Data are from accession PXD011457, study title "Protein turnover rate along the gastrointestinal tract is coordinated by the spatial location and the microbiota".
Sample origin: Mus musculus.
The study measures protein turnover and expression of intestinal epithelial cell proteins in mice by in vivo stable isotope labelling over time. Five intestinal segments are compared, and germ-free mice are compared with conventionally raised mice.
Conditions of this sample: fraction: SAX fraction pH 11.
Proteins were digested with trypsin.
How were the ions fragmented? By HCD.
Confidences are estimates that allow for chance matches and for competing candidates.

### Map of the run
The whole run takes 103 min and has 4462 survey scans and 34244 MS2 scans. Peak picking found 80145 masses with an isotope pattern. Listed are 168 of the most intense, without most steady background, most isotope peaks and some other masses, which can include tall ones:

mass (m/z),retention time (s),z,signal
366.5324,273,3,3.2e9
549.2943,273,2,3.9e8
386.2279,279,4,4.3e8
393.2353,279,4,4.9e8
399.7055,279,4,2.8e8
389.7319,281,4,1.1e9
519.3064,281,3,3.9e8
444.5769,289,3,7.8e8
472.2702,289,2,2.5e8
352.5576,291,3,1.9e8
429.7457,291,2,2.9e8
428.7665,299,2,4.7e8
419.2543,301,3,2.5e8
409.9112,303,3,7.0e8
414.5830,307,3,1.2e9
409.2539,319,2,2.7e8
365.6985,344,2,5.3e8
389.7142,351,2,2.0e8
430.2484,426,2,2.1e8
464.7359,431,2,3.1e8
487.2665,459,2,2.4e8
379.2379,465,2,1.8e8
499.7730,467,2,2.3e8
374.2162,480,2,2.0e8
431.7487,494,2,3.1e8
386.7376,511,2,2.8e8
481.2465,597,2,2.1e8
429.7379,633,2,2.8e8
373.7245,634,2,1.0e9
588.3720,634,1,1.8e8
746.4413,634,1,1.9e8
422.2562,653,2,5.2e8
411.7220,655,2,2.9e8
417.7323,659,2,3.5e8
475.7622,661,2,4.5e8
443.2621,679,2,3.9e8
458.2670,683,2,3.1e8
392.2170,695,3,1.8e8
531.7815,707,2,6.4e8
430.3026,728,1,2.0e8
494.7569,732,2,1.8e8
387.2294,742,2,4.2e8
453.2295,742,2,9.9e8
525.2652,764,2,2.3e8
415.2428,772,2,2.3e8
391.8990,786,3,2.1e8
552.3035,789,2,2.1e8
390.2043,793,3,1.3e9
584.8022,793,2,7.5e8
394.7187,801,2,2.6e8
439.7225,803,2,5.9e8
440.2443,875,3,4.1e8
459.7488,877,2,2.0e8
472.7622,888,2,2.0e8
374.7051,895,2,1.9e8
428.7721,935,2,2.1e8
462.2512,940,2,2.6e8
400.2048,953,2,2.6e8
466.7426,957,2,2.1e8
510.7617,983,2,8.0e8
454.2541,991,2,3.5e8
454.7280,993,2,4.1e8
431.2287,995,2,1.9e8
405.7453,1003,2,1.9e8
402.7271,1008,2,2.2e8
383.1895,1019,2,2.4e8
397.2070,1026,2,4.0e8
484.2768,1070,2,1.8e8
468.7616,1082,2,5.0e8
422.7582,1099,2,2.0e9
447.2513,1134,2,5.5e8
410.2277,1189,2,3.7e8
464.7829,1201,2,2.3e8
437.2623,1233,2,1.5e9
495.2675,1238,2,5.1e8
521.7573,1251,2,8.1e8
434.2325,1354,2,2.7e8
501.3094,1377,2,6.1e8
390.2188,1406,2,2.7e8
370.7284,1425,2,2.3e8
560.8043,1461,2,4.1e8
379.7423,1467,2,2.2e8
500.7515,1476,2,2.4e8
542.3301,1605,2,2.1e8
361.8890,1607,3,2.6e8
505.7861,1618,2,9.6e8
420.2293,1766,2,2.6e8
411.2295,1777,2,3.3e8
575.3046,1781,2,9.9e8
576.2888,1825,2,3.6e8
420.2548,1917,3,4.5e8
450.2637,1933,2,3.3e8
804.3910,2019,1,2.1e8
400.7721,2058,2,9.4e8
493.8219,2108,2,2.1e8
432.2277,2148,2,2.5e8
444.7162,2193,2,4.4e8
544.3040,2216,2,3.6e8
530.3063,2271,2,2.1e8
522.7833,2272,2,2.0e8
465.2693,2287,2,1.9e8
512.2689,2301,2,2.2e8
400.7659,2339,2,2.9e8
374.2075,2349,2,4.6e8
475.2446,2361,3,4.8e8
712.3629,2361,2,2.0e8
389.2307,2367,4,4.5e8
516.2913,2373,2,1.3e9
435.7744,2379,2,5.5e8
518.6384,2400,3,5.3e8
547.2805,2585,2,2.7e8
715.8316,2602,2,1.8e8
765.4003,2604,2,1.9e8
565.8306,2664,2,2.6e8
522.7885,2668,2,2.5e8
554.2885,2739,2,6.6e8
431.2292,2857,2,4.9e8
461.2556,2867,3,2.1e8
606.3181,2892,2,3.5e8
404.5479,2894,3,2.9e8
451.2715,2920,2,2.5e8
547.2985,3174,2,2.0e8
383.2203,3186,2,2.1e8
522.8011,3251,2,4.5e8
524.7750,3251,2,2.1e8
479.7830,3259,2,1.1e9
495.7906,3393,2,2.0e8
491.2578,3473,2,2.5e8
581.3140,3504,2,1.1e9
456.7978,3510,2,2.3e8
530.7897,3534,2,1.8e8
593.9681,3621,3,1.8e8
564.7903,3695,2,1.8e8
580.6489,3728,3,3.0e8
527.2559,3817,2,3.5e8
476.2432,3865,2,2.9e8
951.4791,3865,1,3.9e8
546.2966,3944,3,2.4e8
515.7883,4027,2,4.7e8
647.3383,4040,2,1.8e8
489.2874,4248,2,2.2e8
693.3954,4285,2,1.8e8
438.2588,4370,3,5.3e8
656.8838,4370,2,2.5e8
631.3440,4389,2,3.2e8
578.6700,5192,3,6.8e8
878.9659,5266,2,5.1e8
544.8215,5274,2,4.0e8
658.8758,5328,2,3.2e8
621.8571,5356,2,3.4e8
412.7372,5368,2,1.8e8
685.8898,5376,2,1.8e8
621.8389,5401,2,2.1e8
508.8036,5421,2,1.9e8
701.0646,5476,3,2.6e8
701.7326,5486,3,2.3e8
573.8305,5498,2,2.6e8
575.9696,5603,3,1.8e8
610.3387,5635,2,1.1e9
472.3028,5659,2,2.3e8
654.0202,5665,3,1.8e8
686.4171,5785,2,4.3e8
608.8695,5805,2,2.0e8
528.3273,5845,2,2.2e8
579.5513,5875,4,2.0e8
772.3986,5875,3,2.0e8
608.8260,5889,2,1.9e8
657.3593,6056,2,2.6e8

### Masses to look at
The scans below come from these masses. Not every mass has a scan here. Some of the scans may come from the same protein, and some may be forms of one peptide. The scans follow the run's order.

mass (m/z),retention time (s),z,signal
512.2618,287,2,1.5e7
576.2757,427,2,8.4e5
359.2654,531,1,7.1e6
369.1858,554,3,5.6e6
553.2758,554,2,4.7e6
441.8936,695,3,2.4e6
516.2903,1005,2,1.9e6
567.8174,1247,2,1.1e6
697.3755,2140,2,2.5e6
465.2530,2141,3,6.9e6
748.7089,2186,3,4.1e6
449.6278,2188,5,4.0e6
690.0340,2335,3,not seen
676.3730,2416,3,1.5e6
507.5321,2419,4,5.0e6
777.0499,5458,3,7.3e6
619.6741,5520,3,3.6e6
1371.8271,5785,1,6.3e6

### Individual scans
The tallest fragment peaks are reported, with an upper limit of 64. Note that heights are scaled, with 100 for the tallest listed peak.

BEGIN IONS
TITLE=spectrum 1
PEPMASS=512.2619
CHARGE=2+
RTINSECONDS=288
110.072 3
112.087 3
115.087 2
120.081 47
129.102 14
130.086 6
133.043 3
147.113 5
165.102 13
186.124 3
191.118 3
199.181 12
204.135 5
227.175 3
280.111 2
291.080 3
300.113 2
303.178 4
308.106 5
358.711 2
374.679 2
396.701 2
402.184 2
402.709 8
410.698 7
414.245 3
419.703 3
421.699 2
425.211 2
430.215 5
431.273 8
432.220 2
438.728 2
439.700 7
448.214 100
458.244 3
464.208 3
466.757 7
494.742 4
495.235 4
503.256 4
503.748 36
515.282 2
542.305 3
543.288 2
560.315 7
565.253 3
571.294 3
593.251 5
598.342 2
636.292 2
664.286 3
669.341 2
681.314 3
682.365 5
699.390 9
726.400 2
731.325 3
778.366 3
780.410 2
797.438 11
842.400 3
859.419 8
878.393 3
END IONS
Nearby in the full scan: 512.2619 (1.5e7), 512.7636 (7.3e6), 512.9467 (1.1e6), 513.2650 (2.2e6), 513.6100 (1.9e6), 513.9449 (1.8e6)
Assigned peaks:
y_1+ 147.113
y_2+ 204.135
y_4+ 431.273
y_5+ 560.315
y_6++ 358.711
y_7++ 438.728
b_2+ 308.106
b_3+ 464.208
b_4+ 593.251
b_5+ 664.286
b_6++ 410.698
y_1-H2O+ 129.102
y_1-NH3+ 130.086
y_2-H2O+ 186.124
y_4-NH3+ 414.245
y_5-H2O+ 542.305
y_5-NH3+ 543.288
y_6-NH3+ 699.390
y_7-NH3+ 859.419
y_7-NH3++ 430.215
b_6-NH3++ 402.184
a_2+ 280.111
a_4+ 565.253
a_5+ 636.292
p-H2O++ 503.256
p-NH3++ 503.748
R-NH3 immonium 112.087
F immonium 120.081
C(cam) immonium 133.043
Best hit: FC(+57.02)REARGK, probability 0.99
From: Mesencephalic astrocyte-derived neurotrophic factor (Manf, Q9CXI5)

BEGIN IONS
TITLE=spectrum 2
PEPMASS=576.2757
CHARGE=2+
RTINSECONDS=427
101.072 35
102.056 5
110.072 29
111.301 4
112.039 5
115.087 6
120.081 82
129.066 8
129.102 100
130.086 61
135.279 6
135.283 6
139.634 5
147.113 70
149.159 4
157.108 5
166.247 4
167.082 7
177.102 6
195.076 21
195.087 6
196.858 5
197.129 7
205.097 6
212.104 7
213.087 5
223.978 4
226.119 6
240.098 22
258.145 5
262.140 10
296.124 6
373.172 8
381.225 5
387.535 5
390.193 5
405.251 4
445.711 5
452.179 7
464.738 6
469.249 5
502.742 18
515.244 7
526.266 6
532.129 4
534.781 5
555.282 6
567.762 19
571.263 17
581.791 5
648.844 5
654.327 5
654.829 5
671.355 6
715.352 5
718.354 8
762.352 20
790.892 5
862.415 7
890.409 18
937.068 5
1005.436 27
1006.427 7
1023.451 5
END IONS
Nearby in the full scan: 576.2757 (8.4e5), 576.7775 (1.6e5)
Assigned peaks:
y_1+ 147.113
y_2+ 262.140
y_9++ 502.742
b_2+ 205.097
b_7+ 762.352
b_8+ 890.409
b_8++ 445.711
b_9+ 1005.436
y_1-H2O+ 129.102
y_1-NH3+ 130.086
y_3-NH3+ 373.172
a_2+ 177.102
a_8+ 862.415
p-NH3++ 567.762
Q immonium 101.072
E immonium 102.056
F immonium 120.081
Best hit: FGTREGNQDK, probability 0.99
From: Integrin alpha-6 (Itga6, Q61739)

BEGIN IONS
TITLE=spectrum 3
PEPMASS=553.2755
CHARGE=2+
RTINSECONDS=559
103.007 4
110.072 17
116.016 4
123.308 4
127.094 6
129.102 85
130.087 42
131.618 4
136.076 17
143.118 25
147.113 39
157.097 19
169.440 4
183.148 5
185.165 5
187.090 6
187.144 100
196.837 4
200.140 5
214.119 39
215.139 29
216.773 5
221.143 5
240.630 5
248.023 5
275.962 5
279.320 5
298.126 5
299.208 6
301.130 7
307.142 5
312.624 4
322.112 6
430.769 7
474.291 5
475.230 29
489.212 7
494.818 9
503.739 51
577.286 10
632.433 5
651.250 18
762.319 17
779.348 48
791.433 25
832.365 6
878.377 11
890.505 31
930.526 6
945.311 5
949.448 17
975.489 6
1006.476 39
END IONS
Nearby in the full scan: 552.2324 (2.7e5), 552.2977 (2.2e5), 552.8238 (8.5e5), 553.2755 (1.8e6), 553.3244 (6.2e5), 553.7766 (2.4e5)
Assigned peaks:
y_1+ 147.113
y_2+ 307.142
y_4+ 577.286
y_6+ 779.348
y_8+ 949.448
y_8++ 475.230
y_9+ 1006.476
y_9++ 503.739
b_2+ 157.097
b_3+ 214.119
y_1-NH3+ 130.087
y_6-NH3+ 762.319
a_2+ 129.102
Best hit: VGGLSDRNC(+57.02)K, probability 0.99
From: NAD(P)H oxidoreductase RTN4IP1, mitochondrial (Rtn4ip1, A0A0R4J0S3)

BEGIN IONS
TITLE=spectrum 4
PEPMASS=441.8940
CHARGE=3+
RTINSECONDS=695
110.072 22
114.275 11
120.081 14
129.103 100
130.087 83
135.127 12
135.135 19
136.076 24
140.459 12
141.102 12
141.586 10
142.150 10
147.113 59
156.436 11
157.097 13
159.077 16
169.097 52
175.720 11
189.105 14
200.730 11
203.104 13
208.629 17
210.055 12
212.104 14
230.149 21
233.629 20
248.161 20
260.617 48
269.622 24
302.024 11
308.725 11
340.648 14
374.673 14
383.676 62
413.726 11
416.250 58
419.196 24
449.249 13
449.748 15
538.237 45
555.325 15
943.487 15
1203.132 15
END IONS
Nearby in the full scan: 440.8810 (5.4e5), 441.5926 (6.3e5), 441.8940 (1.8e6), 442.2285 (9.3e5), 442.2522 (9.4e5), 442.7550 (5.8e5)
Assigned peaks:
y_1+ 147.113
y_2+ 248.161
y_4+ 416.250
y_4++ 208.629
b_4+ 538.237
b_4++ 269.622
b_6++ 383.676
b_7++ 419.196
y_1-H2O+ 129.103
y_1-NH3+ 130.087
y_2-H2O+ 230.149
b_3-H2O++ 203.104
b_4-H2O++ 260.617
b_6-H2O++ 374.673
internal-AP-CO 141.102
internal-AP 169.097
H immonium 110.072
Best hit: ERHDLDAAPATK, probability 0.99
From: RIKEN cDNA 2900026A02 gene (2900026A02Rik, A0A1B0GR85)

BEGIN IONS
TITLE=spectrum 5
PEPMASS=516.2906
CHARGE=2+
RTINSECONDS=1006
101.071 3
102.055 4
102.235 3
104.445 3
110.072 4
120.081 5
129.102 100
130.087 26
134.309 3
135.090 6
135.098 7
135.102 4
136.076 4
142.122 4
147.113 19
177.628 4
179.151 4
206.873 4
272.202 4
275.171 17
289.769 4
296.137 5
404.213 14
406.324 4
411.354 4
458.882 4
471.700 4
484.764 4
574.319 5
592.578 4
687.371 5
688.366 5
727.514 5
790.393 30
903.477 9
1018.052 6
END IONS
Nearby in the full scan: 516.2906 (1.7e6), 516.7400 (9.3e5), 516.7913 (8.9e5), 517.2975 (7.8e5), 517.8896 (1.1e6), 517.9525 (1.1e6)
Assigned peaks:
y_1+ 147.113
y_3+ 275.171
y_4+ 404.213
y_6+ 574.319
y_8+ 790.393
y_9+ 903.477
y_1-H2O+ 129.102
y_1-NH3+ 130.087
E immonium 102.055
Best hit: KLSEGLEGAK, probability 0.99
From: Nondiscriminating glutamyl-tRNA synthetase EARS2, mitochondrial (Ears2, Q9CXJ1)

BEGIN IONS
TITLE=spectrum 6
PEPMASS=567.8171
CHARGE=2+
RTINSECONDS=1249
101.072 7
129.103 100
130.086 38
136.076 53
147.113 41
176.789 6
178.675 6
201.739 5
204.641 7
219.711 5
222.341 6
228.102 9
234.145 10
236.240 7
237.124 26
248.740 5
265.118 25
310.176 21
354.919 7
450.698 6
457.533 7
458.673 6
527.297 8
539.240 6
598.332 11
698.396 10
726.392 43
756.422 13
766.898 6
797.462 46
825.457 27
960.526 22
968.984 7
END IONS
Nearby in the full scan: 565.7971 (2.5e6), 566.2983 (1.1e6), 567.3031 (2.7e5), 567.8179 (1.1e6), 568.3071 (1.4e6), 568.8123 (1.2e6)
Assigned peaks:
y_1+ 147.113
y_2+ 310.176
b_4+ 527.297
b_5+ 598.332
b_6+ 726.392
b_7+ 825.457
y_1-H2O+ 129.103
y_1-NH3+ 130.086
y_8-H2O+ 960.526
a_6+ 698.396
a_7+ 797.462
Q immonium 101.072
Y immonium 136.076
Best hit: RLQEAQVYK, probability 0.99
From: Tetratricopeptide repeat protein 9C (Ttc9c, Q810A3)

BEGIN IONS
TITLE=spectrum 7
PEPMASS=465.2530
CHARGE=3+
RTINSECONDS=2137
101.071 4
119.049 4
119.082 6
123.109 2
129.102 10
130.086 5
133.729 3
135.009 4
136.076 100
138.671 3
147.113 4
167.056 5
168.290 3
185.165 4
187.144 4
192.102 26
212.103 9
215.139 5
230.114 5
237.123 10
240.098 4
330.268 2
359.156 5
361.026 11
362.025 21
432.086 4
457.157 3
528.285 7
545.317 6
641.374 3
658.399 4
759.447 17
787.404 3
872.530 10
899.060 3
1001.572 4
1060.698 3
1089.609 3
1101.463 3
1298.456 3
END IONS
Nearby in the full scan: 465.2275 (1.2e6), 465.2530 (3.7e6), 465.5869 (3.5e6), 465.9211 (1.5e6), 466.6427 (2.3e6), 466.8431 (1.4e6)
Assigned peaks:
y_1+ 147.113
y_4+ 545.317
y_5+ 658.399
y_6+ 759.447
y_7+ 872.530
y_8+ 1001.572
y_1-H2O+ 129.102
y_1-NH3+ 130.086
y_4-NH3+ 528.285
y_5-NH3+ 641.374
a_2+ 237.123
internal-LT-CO 187.144
internal-TQ-H2O 212.103
internal-LT 215.139
internal-TQ 230.114
internal-TQE 359.156
Q immonium 101.071
Y immonium 136.076
Best hit: YTQELTLNRQK, probability 0.99
From: Integrin alpha-6 (Itga6, Q61739)

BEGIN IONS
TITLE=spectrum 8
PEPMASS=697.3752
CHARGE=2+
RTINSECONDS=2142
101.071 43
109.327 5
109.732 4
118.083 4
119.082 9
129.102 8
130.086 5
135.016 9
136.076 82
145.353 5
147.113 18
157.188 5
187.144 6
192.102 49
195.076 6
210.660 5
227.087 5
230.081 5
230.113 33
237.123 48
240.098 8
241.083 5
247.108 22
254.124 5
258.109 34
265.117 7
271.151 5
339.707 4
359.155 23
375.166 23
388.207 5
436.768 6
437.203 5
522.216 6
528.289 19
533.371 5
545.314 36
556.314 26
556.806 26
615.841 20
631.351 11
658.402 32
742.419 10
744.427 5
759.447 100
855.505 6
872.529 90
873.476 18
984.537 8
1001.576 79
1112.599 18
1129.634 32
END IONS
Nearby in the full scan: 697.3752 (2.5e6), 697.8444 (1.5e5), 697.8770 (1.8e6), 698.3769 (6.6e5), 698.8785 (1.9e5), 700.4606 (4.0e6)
The same neutral mass as scan 7, at another charge and at about the same time. Shared peaks include scan 7's y_1+, y_4+, y_5+, y_6+, y_7+ and y_8+.
Assigned peaks:
y_1+ 147.113
y_4+ 545.314
y_5+ 658.402
y_6+ 759.447
y_7+ 872.529
y_7++ 436.768
y_8+ 1001.576
y_9+ 1129.634
y_10++ 615.841
b_2+ 265.117
b_4+ 522.216
y_1-H2O+ 129.102
y_1-NH3+ 130.086
y_4-NH3+ 528.289
y_6-NH3+ 742.419
y_7-NH3+ 855.505
y_8-NH3+ 984.537
y_9-NH3+ 1112.599
y_9-H2O++ 556.314
y_9-NH3++ 556.806
b_2-H2O+ 247.108
b_3-H2O+ 375.166
a_2+ 237.123
internal-TQ 230.113
internal-QE-H2O 240.098
internal-QE 258.109
internal-NR 271.151
internal-TQE 359.155
Q immonium 101.071
Y immonium 136.076
Best hit: YTQELTLNRQK, probability 0.99
From: Integrin alpha-6 (Itga6, Q61739)

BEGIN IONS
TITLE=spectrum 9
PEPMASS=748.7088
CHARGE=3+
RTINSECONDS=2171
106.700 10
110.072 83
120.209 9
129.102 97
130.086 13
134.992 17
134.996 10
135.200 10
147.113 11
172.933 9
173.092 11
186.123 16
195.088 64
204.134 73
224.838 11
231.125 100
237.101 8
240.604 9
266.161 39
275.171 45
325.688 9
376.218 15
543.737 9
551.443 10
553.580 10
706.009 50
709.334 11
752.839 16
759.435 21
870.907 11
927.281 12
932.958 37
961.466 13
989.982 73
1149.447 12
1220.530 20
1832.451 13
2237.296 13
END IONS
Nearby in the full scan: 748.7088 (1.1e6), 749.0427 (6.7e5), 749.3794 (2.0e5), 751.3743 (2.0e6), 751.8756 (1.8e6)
Assigned peaks:
y_1+ 147.113
y_2+ 204.134
y_3+ 275.171
y_4+ 376.218
y_8+ 759.435
y_18++ 932.958
y_19++ 961.466
y_20++ 989.982
y_21+++ 706.009
b_2+ 266.161
y_1-H2O+ 129.102
y_1-NH3+ 130.086
y_2-H2O+ 186.123
internal-TA 173.092
internal-HG 195.088
H immonium 110.072
Best hit: KHGGPADEERHVGDLGNVTAGK, probability 0.90
From: Superoxide dismutase [Cu-Zn] (Sod1, P08228)

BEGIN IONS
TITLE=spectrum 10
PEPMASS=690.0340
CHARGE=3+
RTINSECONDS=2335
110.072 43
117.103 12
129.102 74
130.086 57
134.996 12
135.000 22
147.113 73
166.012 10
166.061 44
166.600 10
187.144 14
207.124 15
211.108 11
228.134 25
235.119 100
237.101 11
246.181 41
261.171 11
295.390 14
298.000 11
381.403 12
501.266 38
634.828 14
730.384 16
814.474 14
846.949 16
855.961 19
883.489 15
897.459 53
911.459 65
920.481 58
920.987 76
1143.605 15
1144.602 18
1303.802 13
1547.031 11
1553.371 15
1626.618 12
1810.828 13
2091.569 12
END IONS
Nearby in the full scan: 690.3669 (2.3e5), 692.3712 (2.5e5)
Assigned peaks:
y_1+ 147.113
y_2+ 246.181
y_8+ 814.474
y_16++ 855.961
y_17++ 920.481
b_2+ 228.134
b_17++ 911.459
y_1-H2O+ 129.102
y_1-NH3+ 130.086
b_2-NH3+ 211.108
y_17++ iso1 920.987
Best hit: VQESPSSRPERAPGLTEVK picked at isotope +1, probability 0.90
From: RIKEN cDNA 2900026A02 gene (2900026A02Rik, A0A1B0GR85)

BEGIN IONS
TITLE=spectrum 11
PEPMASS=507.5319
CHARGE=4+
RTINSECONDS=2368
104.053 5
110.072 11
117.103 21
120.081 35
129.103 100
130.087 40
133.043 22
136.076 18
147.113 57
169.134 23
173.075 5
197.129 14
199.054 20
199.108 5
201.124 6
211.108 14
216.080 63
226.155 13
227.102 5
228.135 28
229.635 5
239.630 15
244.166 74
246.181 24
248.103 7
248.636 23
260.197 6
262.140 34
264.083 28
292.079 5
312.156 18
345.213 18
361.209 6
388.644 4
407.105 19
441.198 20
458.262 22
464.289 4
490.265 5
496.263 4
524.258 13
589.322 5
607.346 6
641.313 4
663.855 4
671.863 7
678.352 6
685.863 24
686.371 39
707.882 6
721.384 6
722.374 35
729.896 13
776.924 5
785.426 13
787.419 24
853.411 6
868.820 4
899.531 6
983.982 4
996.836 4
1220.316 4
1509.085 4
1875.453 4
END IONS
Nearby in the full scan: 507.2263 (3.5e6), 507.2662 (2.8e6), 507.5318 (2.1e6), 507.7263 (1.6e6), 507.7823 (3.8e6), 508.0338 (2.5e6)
Assigned peaks:
y_1+ 147.113
y_2+ 262.140
y_3+ 361.209
y_4+ 458.262
y_4++ 229.635
b_4+ 524.258
b_11++ 685.863
b_12++ 721.384
b_13++ 785.426
y_1-H2O+ 129.103
y_1-NH3+ 130.087
b_13-NH3++ 776.924
a_4+ 496.263
internal-PVD 312.156
H immonium 110.072
F immonium 120.081
Best hit: ERTHFTVRLTEAKPVDK, probability 0.90
From: Large ribosomal subunit protein bL12m (Mrpl12, Q9DB15)

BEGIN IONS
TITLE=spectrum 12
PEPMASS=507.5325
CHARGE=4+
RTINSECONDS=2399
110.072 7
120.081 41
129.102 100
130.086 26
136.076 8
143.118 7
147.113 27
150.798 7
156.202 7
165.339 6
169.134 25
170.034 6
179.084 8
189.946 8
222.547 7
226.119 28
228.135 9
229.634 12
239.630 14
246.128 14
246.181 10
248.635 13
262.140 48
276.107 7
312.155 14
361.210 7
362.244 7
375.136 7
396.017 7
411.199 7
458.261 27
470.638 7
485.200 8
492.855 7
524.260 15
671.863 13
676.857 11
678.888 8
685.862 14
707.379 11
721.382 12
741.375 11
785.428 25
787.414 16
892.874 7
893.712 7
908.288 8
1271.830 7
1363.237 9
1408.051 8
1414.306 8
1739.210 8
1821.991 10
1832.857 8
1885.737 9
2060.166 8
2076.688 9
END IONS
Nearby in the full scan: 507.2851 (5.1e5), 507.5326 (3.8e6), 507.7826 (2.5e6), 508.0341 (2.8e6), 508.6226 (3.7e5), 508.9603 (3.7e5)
Same precursor as scan 11. The peaks in common include that scan's b_11++, b_12++, b_13++, y_1+, y_2+, y_3+, y_4+ and y_4++.
Assigned peaks:
y_1+ 147.113
y_2+ 262.140
y_3+ 361.210
y_4+ 458.261
y_4++ 229.634
b_4+ 524.260
b_11++ 685.862
b_12++ 721.382
b_13++ 785.428
y_1-H2O+ 129.102
y_1-NH3+ 130.086
b_11-H2O++ 676.857
internal-PVD 312.155
H immonium 110.072
F immonium 120.081
Best hit: ERTHFTVRLTEAKPVDK, probability 0.99
From: Large ribosomal subunit protein bL12m (Mrpl12, Q9DB15)

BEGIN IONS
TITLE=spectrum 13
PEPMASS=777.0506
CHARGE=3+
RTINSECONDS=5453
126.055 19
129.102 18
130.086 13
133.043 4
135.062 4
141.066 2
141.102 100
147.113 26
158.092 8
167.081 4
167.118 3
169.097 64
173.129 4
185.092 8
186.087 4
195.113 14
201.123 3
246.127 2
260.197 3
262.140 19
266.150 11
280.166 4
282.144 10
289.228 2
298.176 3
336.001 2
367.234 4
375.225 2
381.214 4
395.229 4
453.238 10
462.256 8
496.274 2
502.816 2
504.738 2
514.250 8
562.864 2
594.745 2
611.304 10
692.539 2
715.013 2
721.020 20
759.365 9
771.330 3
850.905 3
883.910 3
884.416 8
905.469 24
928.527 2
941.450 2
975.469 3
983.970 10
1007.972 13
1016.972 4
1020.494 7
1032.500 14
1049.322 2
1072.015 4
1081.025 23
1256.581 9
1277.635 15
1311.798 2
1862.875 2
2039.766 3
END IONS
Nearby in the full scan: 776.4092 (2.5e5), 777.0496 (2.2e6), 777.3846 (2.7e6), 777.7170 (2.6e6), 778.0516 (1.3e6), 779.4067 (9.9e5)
Assigned peaks:
y_1+ 147.113
y_2+ 262.140
y_3+ 375.225
y_4+ 462.256
y_8+ 905.469
y_8++ 453.238
y_9+ 1020.494
y_12+ 1277.635
y_16++ 883.910
y_18++ 983.970
y_19++ 1032.500
y_20++ 1081.025
y_20+++ 721.020
b_2+ 169.097
b_3+ 266.150
y_1-H2O+ 129.102
y_1-NH3+ 130.086
y_17-NH3+ 1862.875
y_18-NH3++ 975.469
y_20-H2O++ 1072.015
a_2+ 141.102
internal-PS-H2O 167.081
internal-PP-CO 167.118
internal-SL-CO 173.129
internal-PS 185.092
internal-PP 195.113
internal-SL 201.123
internal-PSL-H2O 280.166
internal-PPS 282.144
internal-PSL 298.176
internal-PPSL 395.229
internal-PPSLT 496.274
internal-PSLTD 514.250
internal-PPSLTD 611.304
C(cam) immonium 133.043
Best hit: APPPSLTDC(+57.02)IGTVDSRAESIDK, probability 0.99
From: Charged multivesicular body protein 5 (Chmp5, Q9D7S9)

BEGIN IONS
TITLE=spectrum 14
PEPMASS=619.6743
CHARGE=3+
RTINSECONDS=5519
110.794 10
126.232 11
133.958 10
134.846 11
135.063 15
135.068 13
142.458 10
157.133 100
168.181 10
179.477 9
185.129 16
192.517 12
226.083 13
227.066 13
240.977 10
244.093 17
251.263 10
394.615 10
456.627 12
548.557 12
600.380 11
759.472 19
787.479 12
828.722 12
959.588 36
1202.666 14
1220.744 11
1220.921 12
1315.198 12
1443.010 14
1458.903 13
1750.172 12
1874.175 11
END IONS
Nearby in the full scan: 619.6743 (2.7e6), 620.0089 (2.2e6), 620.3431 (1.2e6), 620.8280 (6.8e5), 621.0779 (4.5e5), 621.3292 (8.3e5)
Assigned peaks:
y_6+ 759.472
y_8+ 959.588
y_10+ 1202.666
b_2+ 185.129
a_2+ 157.133
Best hit: ALNENLQDTVETIRIK, probability 0.90
From: Protein mono-ADP-ribosyltransferase PARP4 (Parp4, E9PYK3)

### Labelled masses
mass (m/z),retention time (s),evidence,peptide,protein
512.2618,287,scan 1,FC(+57.02)REARGK,Manf
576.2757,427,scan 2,FGTREGNQDK,Itga6
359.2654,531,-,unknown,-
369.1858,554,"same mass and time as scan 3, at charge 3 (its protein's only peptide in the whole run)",VGGLSDRNC(+57.02)K,Rtn4ip1 (rests on one peptide)
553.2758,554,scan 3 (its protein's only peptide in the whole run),VGGLSDRNC(+57.02)K,Rtn4ip1 (rests on one peptide)
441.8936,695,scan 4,ERHDLDAAPATK,RIKEN cDNA 2900026A02 gene (A0A1B0GR85)
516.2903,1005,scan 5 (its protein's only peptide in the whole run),KLSEGLEGAK,Ears2 (rests on one peptide)
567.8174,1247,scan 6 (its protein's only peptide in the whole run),RLQEAQVYK,Ttc9c (rests on one peptide)
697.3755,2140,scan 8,YTQELTLNRQK,Itga6
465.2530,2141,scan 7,YTQELTLNRQK,Itga6
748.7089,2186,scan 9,KHGGPADEERHVGDLGNVTAGK,Sod1
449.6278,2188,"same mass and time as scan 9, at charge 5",KHGGPADEERHVGDLGNVTAGK,Sod1
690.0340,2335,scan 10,VQESPSSRPERAPGLTEVK picked at isotope +1,RIKEN cDNA 2900026A02 gene (A0A1B0GR85)
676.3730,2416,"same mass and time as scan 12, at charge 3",ERTHFTVRLTEAKPVDK,Mrpl12
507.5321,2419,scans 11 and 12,ERTHFTVRLTEAKPVDK,Mrpl12
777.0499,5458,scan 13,APPPSLTDC(+57.02)IGTVDSRAESIDK,Chmp5
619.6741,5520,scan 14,ALNENLQDTVETIRIK,Parp4
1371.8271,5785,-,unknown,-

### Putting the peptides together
- Scans 2, 7 and 8: 2 peptides of Integrin alpha-6 (Itga6, Q61739). These scans cover residues 548-558 and 642-651 of its 1091 residues.
- Scans 4 and 10: 2 peptides of RIKEN cDNA 2900026A02 gene (2900026A02Rik, A0A1B0GR85). These scans cover residues 398-416 and 546-557 of its 1767 residues.